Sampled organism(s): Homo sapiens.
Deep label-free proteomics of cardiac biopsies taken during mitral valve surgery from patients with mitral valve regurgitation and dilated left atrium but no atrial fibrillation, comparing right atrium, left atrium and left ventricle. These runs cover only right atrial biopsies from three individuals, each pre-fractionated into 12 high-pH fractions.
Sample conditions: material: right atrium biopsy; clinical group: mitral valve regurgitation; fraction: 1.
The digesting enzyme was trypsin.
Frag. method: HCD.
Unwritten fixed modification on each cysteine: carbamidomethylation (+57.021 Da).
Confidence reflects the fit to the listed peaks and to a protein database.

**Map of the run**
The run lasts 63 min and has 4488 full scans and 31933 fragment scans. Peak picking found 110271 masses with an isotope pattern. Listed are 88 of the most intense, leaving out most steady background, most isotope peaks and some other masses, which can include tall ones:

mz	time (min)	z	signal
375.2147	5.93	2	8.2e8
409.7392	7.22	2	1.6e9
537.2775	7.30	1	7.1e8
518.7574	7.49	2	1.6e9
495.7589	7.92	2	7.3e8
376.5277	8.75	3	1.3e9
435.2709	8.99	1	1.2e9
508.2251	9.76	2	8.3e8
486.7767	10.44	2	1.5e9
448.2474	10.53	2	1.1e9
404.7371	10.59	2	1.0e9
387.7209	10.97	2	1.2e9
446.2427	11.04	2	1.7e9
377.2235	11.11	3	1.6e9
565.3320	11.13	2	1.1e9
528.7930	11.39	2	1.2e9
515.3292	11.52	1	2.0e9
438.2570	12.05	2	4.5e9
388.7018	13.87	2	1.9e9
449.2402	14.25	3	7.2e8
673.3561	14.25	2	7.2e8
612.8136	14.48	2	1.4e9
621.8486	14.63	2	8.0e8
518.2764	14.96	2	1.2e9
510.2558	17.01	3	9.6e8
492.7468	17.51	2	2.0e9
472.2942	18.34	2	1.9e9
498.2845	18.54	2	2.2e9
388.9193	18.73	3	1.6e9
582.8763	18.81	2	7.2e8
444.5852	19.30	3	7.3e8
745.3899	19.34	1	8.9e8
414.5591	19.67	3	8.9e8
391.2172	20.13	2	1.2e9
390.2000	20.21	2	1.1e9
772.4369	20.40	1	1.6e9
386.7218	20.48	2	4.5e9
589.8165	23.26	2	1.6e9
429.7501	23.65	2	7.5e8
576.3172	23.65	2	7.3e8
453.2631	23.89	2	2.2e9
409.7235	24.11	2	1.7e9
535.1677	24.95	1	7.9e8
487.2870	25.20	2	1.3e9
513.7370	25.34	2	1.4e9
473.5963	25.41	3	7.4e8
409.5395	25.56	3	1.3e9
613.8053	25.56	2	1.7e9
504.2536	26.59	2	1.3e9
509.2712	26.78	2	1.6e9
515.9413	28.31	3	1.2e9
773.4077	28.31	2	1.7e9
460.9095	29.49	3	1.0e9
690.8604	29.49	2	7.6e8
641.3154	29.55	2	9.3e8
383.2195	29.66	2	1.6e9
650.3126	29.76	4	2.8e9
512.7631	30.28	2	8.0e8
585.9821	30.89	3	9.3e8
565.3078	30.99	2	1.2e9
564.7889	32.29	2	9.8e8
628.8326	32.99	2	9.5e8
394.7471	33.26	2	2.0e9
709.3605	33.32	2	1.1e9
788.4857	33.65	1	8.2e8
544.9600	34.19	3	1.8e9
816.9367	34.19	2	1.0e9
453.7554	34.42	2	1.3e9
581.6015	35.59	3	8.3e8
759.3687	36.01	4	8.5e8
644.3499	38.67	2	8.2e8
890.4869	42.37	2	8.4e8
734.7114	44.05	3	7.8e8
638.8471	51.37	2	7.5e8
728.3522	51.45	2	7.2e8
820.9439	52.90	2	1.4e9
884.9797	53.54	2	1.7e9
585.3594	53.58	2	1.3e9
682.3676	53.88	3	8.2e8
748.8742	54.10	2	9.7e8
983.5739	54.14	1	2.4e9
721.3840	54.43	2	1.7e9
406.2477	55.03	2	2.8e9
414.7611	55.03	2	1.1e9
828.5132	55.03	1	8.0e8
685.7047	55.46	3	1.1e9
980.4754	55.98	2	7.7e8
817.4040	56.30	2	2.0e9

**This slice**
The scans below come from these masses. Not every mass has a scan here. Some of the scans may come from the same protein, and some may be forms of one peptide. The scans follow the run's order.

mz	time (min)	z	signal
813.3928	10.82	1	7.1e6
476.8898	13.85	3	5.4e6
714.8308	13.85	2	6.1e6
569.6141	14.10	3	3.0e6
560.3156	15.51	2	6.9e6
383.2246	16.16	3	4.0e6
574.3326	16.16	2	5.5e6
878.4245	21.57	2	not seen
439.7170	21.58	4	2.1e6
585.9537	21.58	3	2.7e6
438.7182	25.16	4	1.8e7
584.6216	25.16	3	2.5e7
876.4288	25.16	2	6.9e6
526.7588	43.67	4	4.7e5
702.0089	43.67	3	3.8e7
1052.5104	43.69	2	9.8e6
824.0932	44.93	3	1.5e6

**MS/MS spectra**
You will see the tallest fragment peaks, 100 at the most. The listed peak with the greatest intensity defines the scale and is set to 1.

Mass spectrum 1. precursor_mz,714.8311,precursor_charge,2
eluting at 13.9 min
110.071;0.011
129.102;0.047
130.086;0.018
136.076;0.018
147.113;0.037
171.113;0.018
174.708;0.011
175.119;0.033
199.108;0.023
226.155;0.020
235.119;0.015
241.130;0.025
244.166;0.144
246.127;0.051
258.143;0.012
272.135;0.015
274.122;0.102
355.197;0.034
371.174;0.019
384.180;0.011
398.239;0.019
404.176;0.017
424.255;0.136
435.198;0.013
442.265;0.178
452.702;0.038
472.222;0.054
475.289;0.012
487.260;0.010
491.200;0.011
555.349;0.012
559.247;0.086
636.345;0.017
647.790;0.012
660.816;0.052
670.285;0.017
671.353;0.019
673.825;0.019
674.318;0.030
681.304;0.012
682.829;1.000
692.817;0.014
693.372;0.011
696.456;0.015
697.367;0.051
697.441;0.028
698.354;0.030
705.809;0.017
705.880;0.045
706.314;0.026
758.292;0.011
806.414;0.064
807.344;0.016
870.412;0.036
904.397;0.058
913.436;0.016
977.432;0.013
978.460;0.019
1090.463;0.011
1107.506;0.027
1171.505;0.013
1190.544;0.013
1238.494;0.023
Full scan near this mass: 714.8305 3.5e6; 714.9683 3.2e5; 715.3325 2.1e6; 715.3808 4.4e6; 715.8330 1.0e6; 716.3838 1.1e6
Ion assignments: imm Y 136.076 | y1 175.119 | b2-NH3 241.130 | y2-NH3 272.135 | y3-NH3 435.198 | b5 559.247 | y5 636.345 | prec-CH4SO^2 682.829 | prec-NH3^2 706.314 | y7-CH4SO 806.414 | y7 870.412 | b9-CH4SO 913.436 | b9 977.432 | y9-CH4SO 978.460 | y10-CH4SO 1107.506 | y10 1171.505 | b11-CH4SO 1190.544
Leading candidate: TREGDSM(ox)ALYNR [very likely]
Source protein: Ryanodine receptor 2 (RYR2, Q92736)

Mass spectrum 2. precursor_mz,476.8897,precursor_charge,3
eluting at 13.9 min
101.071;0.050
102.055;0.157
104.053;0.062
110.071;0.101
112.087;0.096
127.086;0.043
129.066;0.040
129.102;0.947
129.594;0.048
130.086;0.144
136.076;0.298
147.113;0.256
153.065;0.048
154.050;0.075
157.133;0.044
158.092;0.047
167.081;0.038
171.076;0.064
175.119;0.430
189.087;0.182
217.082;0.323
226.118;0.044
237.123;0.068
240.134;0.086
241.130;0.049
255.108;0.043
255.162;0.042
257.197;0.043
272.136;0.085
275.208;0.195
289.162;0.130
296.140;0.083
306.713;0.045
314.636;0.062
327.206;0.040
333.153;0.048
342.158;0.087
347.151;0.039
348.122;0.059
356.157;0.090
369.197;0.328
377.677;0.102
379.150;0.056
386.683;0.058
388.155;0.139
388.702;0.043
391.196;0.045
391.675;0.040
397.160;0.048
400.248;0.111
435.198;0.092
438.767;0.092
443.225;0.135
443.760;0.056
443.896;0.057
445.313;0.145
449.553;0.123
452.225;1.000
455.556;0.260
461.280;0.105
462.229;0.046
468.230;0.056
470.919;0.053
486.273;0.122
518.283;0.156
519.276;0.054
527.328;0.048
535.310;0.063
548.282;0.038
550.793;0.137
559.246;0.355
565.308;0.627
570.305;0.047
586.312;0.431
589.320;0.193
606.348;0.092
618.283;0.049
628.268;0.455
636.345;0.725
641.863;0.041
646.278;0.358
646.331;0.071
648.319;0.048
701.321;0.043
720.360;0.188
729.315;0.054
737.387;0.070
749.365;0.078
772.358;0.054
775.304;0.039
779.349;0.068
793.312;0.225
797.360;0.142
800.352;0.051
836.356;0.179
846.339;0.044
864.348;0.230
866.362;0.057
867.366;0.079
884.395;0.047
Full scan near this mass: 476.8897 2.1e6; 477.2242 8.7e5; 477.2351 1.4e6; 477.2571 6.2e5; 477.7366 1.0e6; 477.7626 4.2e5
The same neutral mass as scan 1, at another charge and at about the same time. Recurring here: that scan's b5, y1 and y5.
Ion assignments: imm E 102.055 | imm M 104.053 | imm R-NH3 112.087 | imm Y 136.076 | y1-NH3 158.092 | y1 175.119 | b2-NH3 241.130 | y2-NH3 272.136 | y2 289.162 | b6-H2O^2 314.636 | b7-H2O^2 388.155 | int. LYN 391.196 | b7^2 397.160 | y3-NH3 435.198 | y3 452.225 | prec-CH4SO^3 455.556 | y4-NH3 548.282 | b5 559.246 | y4 565.308 | a6 618.283 | b6-H2O 628.268 | y5 636.345 | b6 646.278 | b7-CH4SO 729.315 | b7-H2O 775.304 | b7 793.312 | b8-CH4SO 800.352 | a8 836.356 | b8-H2O 846.339 | b8 864.348
Leading candidate: TREGDSM(ox)ALYNR [near certain]
Source protein: Ryanodine receptor 2 (RYR2, Q92736)

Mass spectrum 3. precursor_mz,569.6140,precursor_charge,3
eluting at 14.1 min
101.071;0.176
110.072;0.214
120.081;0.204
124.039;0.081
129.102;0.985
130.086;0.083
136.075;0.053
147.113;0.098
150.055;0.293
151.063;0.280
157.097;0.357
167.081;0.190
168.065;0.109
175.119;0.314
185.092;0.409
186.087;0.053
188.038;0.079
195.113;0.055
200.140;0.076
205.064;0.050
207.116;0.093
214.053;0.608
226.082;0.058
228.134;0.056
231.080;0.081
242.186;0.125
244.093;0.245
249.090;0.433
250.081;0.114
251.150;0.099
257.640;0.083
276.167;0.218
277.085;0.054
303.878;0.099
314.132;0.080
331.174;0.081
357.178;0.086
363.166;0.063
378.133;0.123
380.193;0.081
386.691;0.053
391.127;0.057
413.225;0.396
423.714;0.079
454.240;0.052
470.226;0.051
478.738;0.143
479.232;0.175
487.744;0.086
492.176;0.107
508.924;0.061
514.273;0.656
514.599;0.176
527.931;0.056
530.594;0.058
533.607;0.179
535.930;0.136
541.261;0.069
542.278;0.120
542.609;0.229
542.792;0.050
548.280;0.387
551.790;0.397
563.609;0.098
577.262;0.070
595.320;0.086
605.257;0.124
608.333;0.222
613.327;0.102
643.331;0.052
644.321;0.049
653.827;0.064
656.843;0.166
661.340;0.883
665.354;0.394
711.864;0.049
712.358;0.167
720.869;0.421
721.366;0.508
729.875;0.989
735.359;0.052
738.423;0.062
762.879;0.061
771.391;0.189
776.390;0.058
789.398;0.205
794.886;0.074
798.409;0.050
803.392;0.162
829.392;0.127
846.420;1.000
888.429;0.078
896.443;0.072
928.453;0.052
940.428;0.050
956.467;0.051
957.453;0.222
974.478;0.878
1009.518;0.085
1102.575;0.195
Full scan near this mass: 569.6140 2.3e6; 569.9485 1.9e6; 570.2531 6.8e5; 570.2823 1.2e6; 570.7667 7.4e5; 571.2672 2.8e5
Ion assignments: imm Q 101.071 | imm H 110.072 | imm F 120.081 | y1 175.119 | b2-CH4SO 185.092 | int. QG 186.087 | int. NL-CO 200.140 | y3^2 207.116 | int. EN-H2O 226.082 | int. NL 228.134 | b2-H2O 231.080 | int. LK 242.186 | int. EN 244.093 | b2 249.090 | y4^2 257.640 | y2 276.167 | int. M(ox)E 277.085 | b3-CH4SO 314.132 | y5^2 331.174 | int. ENL 357.178 | b3 378.133 | y6-NH3^2 386.691 | int. M(ox)EN 391.127 | y3 413.225 | y7^2 423.714 | y8-H2O^2 478.738 | y8-NH3^2 479.232 | y8^2 487.744 | b4 492.176 | y4 514.273 | y13^3 535.930 | b5-CH4SO 541.261 | prec-CH4SO^3 548.280 | y9^2 551.790 | prec-H2O^3 563.609 | a5 577.262 | b5 605.257 | y10^2 608.333 | y5-H2O 643.331 | y5-NH3 644.321 | y11-NH3^2 656.843 | y5 661.340 | y11^2 665.354 | y12-H2O^2 720.869 | y12-NH3^2 721.366 | y12^2 729.875 | y6-H2O 771.391 | y6 789.398 | y13-NH3^2 794.886 | y13^2 803.392 | y7-NH3 829.392 | y7 846.420 | y8-H2O 956.467 | y8-NH3 957.453 | y8 974.478 | y9 1102.575
Leading candidate: TM(ox)ENLKQGQFTHTR [near certain]
Source protein: Ryanodine receptor 2 (RYR2, Q92736)

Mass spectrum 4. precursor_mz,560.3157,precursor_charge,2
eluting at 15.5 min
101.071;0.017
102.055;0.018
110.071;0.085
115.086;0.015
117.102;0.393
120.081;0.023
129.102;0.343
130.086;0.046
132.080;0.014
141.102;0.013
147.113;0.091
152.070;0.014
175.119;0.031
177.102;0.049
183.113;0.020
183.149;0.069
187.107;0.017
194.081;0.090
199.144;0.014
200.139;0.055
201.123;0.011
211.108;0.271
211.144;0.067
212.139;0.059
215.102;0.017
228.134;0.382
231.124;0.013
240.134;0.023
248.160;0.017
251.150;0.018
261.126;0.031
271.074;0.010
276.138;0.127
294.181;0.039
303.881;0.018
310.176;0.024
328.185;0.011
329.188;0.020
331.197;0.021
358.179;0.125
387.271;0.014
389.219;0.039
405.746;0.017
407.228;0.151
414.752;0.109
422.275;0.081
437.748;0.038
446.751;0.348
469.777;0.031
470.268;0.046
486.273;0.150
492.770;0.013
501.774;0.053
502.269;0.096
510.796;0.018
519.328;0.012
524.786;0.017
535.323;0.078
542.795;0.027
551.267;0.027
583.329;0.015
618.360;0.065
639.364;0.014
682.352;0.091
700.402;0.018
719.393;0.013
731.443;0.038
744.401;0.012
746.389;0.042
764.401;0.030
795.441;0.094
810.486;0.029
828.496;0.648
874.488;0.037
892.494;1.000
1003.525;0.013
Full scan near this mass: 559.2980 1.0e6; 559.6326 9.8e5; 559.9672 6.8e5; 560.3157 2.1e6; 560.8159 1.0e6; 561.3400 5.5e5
Ion assignments: imm Q 101.071 | y1-H2O 129.102 | y1-NH3 130.086 | y1 147.113 | int. PL-CO 183.149 | a2 200.139 | b2-NH3 211.108 | int. PL 211.144 | b2 228.134 | int. LM(ox) 261.126 | int. M(ox)K 276.138 | y2 310.176 | int. PLM(ox) 358.179 | y3-H2O 389.219 | y3 407.228 | y7-CH4SO^2 414.752 | y7^2 446.751 | int. PLM(ox)K 486.273 | y8-NH3^2 502.269 | y4 535.323 | int. PLM(ox)KP 583.329 | y5-CH4SO 618.360 | y5 682.352 | y6-CH4SO 731.443 | int. PLM(ox)KPY 746.389 | y6 795.441 | y7-CH4SO 828.496 | y7 892.494 | y8-NH3 1003.525
Leading candidate: VQPLM(ox)KPYK [near certain]
Source protein: Ryanodine receptor 2 (RYR2, Q92736)

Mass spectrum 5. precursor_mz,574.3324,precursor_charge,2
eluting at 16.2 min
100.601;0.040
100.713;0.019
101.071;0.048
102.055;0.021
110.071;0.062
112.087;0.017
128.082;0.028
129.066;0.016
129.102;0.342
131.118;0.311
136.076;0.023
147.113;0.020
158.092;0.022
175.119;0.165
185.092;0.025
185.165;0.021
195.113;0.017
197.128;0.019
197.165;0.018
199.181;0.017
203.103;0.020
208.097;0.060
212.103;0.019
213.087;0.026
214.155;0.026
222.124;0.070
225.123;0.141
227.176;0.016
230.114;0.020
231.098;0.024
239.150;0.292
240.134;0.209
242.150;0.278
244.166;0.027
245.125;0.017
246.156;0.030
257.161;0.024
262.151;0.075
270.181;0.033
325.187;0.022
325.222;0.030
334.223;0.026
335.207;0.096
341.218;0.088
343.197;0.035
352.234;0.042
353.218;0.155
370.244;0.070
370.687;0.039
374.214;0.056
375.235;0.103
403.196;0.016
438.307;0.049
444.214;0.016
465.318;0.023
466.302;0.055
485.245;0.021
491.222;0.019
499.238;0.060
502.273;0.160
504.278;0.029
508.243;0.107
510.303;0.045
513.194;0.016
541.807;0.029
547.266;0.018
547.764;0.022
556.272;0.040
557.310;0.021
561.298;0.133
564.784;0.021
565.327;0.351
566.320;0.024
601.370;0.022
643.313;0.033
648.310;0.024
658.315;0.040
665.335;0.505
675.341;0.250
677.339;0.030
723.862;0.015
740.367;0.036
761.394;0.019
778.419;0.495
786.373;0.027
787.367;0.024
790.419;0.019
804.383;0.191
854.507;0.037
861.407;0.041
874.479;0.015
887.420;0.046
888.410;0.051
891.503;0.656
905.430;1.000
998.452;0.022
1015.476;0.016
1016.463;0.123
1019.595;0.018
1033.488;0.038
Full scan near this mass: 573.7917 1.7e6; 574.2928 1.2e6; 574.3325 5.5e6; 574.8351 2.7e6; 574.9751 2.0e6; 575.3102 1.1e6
Ion assignments: a1 101.071 | imm R-NH3 112.087 | imm Y 136.076 | y1-NH3 158.092 | y1 175.119 | int. LL-CO 199.181 | int. LL 227.176 | b2-H2O 239.150 | b2-NH3 240.134 | y2 246.156 | b2 257.161 | b3-H2O 352.234 | b3-NH3 353.218 | b3 370.244 | y3 374.214 | b4-H2O 465.318 | b4-NH3 466.302 | y4-NH3 485.245 | int. YQQA 491.222 | y4 502.273 | y8^2 510.303 | prec-H2O^2 565.327 | y5-NH3 648.310 | y5 665.335 | y6-NH3 761.394 | y6 778.419 | y7-NH3 874.479 | y7 891.503 | y8 1019.595
Leading candidate: QKLLYQQAR [near certain]
Source protein: Ryanodine receptor 2 (RYR2, Q92736)
Probable second peptide in the scan: LQTENGELSR (2+, m/z 573.79): b2 242.150 | y2 262.151 | b3 343.197 | y3 375.235 | y4 504.278 | y5 561.298 | y6 675.341 | y7 804.383 | y8 905.430 | y9 1033.488

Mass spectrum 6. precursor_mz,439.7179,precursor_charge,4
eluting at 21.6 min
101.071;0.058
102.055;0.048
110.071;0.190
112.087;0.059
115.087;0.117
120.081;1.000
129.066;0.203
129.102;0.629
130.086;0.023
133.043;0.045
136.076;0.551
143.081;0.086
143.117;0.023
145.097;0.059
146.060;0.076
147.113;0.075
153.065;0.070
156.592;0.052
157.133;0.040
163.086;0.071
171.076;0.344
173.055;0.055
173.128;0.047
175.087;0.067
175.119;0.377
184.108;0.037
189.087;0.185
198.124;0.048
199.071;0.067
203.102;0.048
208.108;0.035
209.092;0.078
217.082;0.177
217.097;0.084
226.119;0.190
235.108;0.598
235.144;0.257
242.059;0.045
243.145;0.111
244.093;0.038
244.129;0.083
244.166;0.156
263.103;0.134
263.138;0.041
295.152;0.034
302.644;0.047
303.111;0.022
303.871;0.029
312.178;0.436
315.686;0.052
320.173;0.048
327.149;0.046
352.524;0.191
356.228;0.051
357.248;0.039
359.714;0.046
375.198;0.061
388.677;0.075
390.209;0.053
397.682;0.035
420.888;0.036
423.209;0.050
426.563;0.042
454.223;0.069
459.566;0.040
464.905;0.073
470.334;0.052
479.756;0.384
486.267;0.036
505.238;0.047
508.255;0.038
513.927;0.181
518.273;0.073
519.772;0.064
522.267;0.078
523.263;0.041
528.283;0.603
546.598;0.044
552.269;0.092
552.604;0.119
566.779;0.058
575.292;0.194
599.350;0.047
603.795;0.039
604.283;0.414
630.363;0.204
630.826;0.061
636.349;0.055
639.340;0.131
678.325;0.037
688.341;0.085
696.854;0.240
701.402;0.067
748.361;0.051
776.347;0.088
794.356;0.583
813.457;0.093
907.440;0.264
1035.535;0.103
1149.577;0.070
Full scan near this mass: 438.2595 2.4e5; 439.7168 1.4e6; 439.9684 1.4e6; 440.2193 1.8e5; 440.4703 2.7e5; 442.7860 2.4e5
Ion assignments: imm E 102.055 | imm H 110.071 | imm R-NH3 112.087 | imm F 120.081 | imm Y 136.076 | y2^2 156.592 | y1 175.119 | a2 189.087 | b2-H2O 199.071 | b2 217.082 | int. DF-CO 235.108 | int. KN 243.145 | int. DK 244.129 | int. DF 263.103 | y2-NH3 295.152 | y4^2 302.644 | y2 312.178 | int. NKI 356.228 | y5-H2O^2 388.677 | y5^2 397.682 | y3-H2O 423.209 | y9^3 426.563 | y6^2 454.223 | y10^3 464.905 | int. DKNK 486.267 | int. FDKN 505.238 | y11^3 513.927 | y7^2 518.273 | y12^3 552.269 | y12^3 M+1 552.604 | y8-NH3^2 566.779 | y8^2 575.292 | y4 604.283 | y9-NH3^2 630.826 | y9^2 639.340 | y10-NH3^2 688.341 | y10^2 696.854 | y5-H2O 776.347 | y5 794.356 | y6 907.440 | y7 1035.535 | y8 1149.577
Leading candidate: TDFDKNKIW(kyn)YEHR [very likely]
Source protein: Isocitrate dehydrogenase [NADP], mitochondrial (IDH2, P48735)

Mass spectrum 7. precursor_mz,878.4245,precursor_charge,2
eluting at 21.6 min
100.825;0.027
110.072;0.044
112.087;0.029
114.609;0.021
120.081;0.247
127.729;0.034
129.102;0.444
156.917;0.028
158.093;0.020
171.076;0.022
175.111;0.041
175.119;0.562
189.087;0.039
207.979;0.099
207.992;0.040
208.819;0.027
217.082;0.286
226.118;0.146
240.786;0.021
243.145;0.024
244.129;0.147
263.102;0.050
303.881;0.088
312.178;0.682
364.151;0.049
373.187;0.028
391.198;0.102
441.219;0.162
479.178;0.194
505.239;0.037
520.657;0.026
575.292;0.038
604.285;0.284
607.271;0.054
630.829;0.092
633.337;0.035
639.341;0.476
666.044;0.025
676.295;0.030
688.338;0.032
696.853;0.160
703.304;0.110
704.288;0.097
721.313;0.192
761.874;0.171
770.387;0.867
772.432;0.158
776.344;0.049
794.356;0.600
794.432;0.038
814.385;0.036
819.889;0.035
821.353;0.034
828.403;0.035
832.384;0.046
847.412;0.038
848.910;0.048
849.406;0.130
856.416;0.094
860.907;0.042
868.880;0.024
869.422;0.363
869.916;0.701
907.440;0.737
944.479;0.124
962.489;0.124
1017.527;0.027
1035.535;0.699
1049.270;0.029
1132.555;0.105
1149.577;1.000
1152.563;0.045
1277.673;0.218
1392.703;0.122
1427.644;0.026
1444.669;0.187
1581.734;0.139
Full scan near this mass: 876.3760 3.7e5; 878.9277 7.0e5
Same neutral mass as scan 6, in a different charge state and at about the same time. Recurring here: scan 6's y4, y5, y6, y7, y8, y8^2, y9^2 and y10^2.
Ion assignments: imm H 110.072 | imm R-NH3 112.087 | imm F 120.081 | y1-NH3 158.093 | y1 175.119 | a2 189.087 | b2 217.082 | int. KN 243.145 | int. DK 244.129 | int. DF 263.102 | y2 312.178 | b3 364.151 | int. FDK 391.198 | y3 441.219 | b4 479.178 | int. FDKN 505.239 | y8^2 575.292 | y4 604.285 | b5 607.271 | y9-NH3^2 630.829 | y9^2 639.341 | y10-NH3^2 688.338 | y10^2 696.853 | b6-H2O 703.304 | b6-NH3 704.288 | b6 721.313 | y11-NH3^2 761.874 | y11^2 770.387 | y5-H2O 776.344 | y5 794.356 | b7-NH3 832.384 | b7 849.406 | prec-H2O^2 869.422 | prec-NH3^2 869.916 | y6 907.440 | b8-H2O 944.479 | b8 962.489 | y7-H2O 1017.527 | y7 1035.535 | y8-NH3 1132.555 | y8 1149.577 | b9 1152.563 | y9 1277.673 | y10 1392.703 | b11-NH3 1427.644 | b11 1444.669 | b12 1581.734
Leading candidate: TDFDKNKIW(kyn)YEHR [very likely]
Source protein: Isocitrate dehydrogenase [NADP], mitochondrial (IDH2, P48735)

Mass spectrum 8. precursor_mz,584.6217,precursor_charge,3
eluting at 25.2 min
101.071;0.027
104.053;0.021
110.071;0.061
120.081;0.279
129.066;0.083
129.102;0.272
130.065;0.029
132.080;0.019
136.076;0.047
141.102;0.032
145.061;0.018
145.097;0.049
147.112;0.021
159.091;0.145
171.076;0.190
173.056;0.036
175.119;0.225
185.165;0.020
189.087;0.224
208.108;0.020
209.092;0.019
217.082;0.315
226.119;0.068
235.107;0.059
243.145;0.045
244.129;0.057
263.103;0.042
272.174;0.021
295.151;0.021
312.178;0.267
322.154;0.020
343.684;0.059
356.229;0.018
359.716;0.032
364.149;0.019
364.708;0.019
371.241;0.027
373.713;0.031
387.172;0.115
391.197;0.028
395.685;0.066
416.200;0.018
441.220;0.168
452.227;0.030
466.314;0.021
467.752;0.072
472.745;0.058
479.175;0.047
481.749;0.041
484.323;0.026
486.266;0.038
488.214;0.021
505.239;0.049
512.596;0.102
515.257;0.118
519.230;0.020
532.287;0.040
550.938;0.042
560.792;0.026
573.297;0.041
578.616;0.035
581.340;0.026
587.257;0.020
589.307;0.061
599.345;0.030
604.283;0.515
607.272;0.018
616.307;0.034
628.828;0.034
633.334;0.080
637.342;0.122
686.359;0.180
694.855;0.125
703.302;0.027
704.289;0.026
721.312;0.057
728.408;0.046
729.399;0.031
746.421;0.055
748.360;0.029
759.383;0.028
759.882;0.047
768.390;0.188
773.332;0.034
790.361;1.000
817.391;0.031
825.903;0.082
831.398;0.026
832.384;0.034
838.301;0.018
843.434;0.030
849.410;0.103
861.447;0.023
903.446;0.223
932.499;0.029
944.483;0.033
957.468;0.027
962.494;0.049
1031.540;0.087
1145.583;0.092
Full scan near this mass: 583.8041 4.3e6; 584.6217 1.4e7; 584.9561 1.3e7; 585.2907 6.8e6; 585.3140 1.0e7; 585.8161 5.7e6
Relative to scan 7, this peptide measures about 3.99 Da lighter. Recurring here: scan 7's b5, b6, b7, b8, y1, y2, y3 and y4. Moved by the same mass, divided by the ion's charge: scan 7's y5 to 790.361, y6 to 903.446, y7 to 1031.540, y8 to 1145.583, y8^2 to 573.297.
Ion assignments: imm H 110.071 | imm F 120.081 | imm Y 136.076 | imm W 159.091 | y1 175.119 | a2 189.087 | b2 217.082 | int. DF-CO 235.107 | int. KN 243.145 | int. DK 244.129 | int. DF 263.103 | y2-NH3 295.151 | y2 312.178 | int. NKI 356.229 | b3 364.149 | int. KNK 371.241 | y5-NH3^2 387.172 | int. FDK 391.197 | y5^2 395.685 | b7-H2O^2 416.200 | y3 441.220 | y6^2 452.227 | b8-H2O^2 472.745 | b4 479.175 | b8^2 481.749 | int. KNKI 484.323 | int. DKNK 486.266 | int. FDKN 505.239 | y11^3 512.596 | y12^3 550.938 | y8^2 573.297 | prec-H2O^3 578.616 | y4-NH3 587.257 | y4 604.283 | b5 607.272 | y9-NH3^2 628.828 | y9^2 637.342 | y10^2 694.855 | b6-H2O 703.302 | b6-NH3 704.289 | b6 721.312 | y11-H2O^2 759.383 | y11-NH3^2 759.882 | y11^2 768.390 | y5-NH3 773.332 | y5 790.361 | y12-NH3^2 817.391 | y12^2 825.903 | b7-H2O 831.398 | b7-NH3 832.384 | b7 849.410 | y6 903.446 | b8-H2O 944.483 | b8 962.494 | y7 1031.540 | y8 1145.583
Leading candidate: TDFDKNKIWYEHR [near certain]
Source protein: Isocitrate dehydrogenase [NADP], mitochondrial (IDH2, P48735)

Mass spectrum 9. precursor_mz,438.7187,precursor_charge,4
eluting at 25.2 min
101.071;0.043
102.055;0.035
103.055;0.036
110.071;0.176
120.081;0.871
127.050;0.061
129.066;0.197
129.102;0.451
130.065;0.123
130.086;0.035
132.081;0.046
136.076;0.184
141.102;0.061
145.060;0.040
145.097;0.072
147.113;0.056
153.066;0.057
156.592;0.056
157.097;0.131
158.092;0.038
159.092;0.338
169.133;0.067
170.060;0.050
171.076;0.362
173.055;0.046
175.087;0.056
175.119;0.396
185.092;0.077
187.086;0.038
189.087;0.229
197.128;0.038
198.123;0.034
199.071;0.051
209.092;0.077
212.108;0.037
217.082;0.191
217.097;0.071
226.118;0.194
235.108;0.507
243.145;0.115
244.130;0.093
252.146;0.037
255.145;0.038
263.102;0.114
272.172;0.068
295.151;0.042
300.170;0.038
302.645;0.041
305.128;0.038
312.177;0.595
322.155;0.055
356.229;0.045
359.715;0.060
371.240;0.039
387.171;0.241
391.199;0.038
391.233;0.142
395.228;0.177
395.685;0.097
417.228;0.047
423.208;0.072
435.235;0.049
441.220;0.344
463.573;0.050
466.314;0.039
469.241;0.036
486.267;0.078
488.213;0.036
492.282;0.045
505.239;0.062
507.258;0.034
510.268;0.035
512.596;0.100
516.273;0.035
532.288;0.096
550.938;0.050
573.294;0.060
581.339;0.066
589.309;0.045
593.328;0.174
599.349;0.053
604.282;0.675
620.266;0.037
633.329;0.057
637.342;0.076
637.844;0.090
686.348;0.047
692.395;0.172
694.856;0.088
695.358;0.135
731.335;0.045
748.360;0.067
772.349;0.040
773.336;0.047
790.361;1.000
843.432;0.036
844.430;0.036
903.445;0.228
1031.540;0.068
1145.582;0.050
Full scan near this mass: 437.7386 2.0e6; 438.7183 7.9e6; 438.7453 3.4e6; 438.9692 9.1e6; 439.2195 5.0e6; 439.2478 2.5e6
Same neutral mass as scan 8, in a different charge state and at about the same time. The peaks in common include scan 8's y6, y7, y8, y8^2, y9^2, y10^2, y11^3 and y12^3.
Ion assignments: imm E 102.055 | imm H 110.071 | imm F 120.081 | imm Y 136.076 | y2^2 156.592 | y1-NH3 158.092 | imm W 159.092 | y1 175.119 | a2 189.087 | b2-H2O 199.071 | y3-H2O^2 212.108 | b2 217.082 | int. DF-CO 235.108 | int. KN 243.145 | int. DK 244.130 | int. DF 263.102 | y2-NH3 295.151 | int. IW 300.170 | y4^2 302.645 | y2 312.177 | int. NKI 356.229 | int. KNK 371.240 | y5-NH3^2 387.171 | int. FDK 391.199 | y5^2 395.685 | y3-H2O 423.208 | y3 441.220 | y10^3 463.573 | int. DKNK 486.267 | int. FDKN 505.239 | y11^3 512.596 | y7^2 516.273 | y12^3 550.938 | y8^2 573.294 | y4 604.282 | y9^2 637.342 | y9^2 M+1 637.844 | y10-NH3^2 686.348 | y10^2 694.856 | y10^2 M+1 695.358 | y5-H2O 772.349 | y5-NH3 773.336 | y5 790.361 | y6 903.445 | y7 1031.540 | y8 1145.582
Leading candidate: TDFDKNKIWYEHR [near certain]
Source protein: Isocitrate dehydrogenase [NADP], mitochondrial (IDH2, P48735)

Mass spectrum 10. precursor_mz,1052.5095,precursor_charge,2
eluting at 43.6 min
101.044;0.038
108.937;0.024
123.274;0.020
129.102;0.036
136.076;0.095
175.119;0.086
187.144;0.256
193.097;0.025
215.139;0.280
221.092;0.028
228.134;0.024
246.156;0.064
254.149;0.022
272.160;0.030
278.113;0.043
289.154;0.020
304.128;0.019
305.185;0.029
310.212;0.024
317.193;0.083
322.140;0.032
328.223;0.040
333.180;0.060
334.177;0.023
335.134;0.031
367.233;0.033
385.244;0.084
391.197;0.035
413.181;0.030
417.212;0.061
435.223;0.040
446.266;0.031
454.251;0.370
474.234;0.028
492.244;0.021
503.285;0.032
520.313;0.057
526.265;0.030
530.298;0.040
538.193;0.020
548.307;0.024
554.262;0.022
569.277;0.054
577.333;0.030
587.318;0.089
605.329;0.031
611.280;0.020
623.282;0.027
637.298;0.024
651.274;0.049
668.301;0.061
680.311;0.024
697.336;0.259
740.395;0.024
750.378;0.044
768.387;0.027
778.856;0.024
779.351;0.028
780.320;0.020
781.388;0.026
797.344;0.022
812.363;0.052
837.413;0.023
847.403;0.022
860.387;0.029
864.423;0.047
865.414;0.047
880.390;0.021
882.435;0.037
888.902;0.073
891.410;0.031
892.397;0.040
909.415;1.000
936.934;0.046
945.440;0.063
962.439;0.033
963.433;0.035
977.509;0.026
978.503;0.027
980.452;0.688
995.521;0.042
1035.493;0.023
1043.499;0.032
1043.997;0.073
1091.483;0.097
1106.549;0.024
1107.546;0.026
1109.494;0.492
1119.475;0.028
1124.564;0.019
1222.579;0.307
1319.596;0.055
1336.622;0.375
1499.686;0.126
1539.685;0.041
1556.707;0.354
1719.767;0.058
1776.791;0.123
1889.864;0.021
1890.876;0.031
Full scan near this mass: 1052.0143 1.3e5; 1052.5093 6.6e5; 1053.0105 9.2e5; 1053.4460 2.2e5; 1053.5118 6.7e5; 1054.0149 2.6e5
Ion assignments: imm Y 136.076 | y1 175.119 | a2 187.144 | int. GY-CO 193.097 | b2 215.139 | int. GY 221.092 | int. NL 228.134 | y2 246.156 | int. YN 278.113 | b3-H2O 310.212 | y3 317.193 | b3 328.223 | int. LGY 334.177 | int. GYN 335.134 | b4-H2O 367.233 | b4 385.244 | int. YNL 391.197 | y4 454.251 | a5 520.313 | b5-H2O 530.298 | b5 548.307 | y5 569.277 | a6 577.333 | b6-H2O 587.318 | b6 605.329 | y6-NH3 680.311 | y6 697.336 | a7 740.395 | b7-H2O 750.378 | b7 768.387 | y14^2 778.856 | y14^2 M+1 779.351 | y7 812.363 | y15^2 860.387 | b8-H2O 864.423 | b8-NH3 865.414 | y16-NH3^2 880.390 | b8 882.435 | y16^2 888.902 | y8-H2O 891.410 | y8-NH3 892.397 | y8 909.415 | y17-NH3^2 936.934 | y17^2 945.440 | y9-H2O 962.439 | y9-NH3 963.433 | b9-H2O 977.509 | y9 980.452 | b9 995.521 | prec-H2O^2 1043.499 | prec-NH3^2 1043.997 | y10-H2O 1091.483 | b10-H2O 1106.549 | b10-H2O M+1 1107.546 | y10 1109.494 | b10 1124.564 | y11 1222.579 | y12-NH3 1319.596 | y12 1336.622 | y13 1499.686 | y14-NH3 1539.685 | y14 1556.707 | y15 1719.767 | y16 1776.791 | y17 1889.864 | y17 M+1 1890.876
Leading candidate: TLLGYGYNLEAPDQDHAAR [near certain]
Source protein: Ryanodine receptor 2 (RYR2, Q92736)

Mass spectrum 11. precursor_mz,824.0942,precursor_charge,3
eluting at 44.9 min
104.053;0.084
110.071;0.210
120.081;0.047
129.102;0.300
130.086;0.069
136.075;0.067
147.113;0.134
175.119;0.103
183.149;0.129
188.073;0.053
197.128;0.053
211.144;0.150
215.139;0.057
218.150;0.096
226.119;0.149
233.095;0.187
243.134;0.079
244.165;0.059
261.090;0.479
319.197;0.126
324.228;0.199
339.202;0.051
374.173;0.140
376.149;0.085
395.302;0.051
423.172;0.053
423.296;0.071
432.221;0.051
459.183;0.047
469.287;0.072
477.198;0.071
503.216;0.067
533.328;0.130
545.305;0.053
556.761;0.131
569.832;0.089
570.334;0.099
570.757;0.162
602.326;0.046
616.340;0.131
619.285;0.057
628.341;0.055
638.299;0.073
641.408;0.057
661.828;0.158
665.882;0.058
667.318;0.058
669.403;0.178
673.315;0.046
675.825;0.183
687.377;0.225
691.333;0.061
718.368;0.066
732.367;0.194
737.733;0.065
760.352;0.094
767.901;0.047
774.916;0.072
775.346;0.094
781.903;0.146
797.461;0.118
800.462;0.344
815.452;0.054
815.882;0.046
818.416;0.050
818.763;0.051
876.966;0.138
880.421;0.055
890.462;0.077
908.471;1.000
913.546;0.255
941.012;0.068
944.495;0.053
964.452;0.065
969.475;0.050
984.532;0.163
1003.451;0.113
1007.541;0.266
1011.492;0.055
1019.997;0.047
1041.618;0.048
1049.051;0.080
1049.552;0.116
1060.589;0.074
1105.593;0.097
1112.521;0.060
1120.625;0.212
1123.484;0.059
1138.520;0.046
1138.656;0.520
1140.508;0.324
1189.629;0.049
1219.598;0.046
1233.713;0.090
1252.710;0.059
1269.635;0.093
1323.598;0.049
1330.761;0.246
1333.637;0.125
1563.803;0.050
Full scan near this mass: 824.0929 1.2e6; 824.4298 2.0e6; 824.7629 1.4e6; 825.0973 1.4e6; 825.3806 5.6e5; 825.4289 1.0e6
Ion assignments: imm M 104.053 | imm H 110.071 | y1-H2O 129.102 | y1-NH3 130.086 | imm Y 136.075 | y1 147.113 | int. PL-CO 183.149 | int. VP 197.128 | int. PL 211.144 | int. TL 215.139 | y2 218.150 | a2 233.095 | int. EL 243.134 | b2 261.090 | y3 319.197 | int. PLL 324.228 | b3 374.173 | int. PYD 376.149 | int. PLLV 423.296 | int. PYDT 477.198 | b4 503.216 | y5 533.328 | b11^2 570.757 | b12^2 619.285 | y12^2 665.882 | b13-NH3^2 667.318 | b13^2 675.825 | int. PYDTLT 691.333 | b14^2 732.367 | b15^2 781.903 | prec-NH3^3 818.416 | y17^2 876.966 | y8-H2O 890.462 | y8 908.471 | y18^2 941.012 | b18^2 969.475 | y19^2 984.532 | b10 1003.451 | y9 1007.541 | b19-NH3^2 1011.492 | b19^2 1019.997 | y20^2 1049.051 | y20^2 M+1 1049.552 | y21^2 1105.593 | a11 1112.521 | y10 1120.625 | b11-NH3 1123.484 | b11 1140.508 | y11 1233.713 | y12 1330.761
Leading candidate: MELESKGGGNHPLLVPYDTLTAK [near certain]
Source protein: Ryanodine receptor 2 (RYR2, Q92736)

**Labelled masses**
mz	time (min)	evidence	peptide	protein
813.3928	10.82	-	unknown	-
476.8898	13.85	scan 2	TREGDSM(ox)ALYNR	RYR2
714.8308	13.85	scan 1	TREGDSM(ox)ALYNR	RYR2
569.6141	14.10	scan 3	TM(ox)ENLKQGQFTHTR	RYR2
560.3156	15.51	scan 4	VQPLM(ox)KPYK	RYR2
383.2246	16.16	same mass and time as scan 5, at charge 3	QKLLYQQAR	RYR2
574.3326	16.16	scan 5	QKLLYQQAR	RYR2
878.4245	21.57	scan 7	TDFDKNKIW(kyn)YEHR	IDH2
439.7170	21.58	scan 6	TDFDKNKIW(kyn)YEHR	IDH2
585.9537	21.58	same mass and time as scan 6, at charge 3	TDFDKNKIW(kyn)YEHR	IDH2
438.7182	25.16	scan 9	TDFDKNKIWYEHR	IDH2
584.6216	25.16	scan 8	TDFDKNKIWYEHR	IDH2
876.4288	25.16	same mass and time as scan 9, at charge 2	TDFDKNKIWYEHR	IDH2
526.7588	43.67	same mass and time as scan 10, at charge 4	TLLGYGYNLEAPDQDHAAR	RYR2
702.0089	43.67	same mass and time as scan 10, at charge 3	TLLGYGYNLEAPDQDHAAR	RYR2
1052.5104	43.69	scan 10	TLLGYGYNLEAPDQDHAAR	RYR2
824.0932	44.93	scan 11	MELESKGGGNHPLLVPYDTLTAK	RYR2

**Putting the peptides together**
- Scans 1, 2, 3, 4, 5, 10 and 11: 6 peptides of Ryanodine receptor 2 (RYR2, Q92736). These scans cover residues 1056-1074, 2753-2761, 2792-2803, 2858-2880, 3071-3084 and 3722-3730 of its 4967 residues.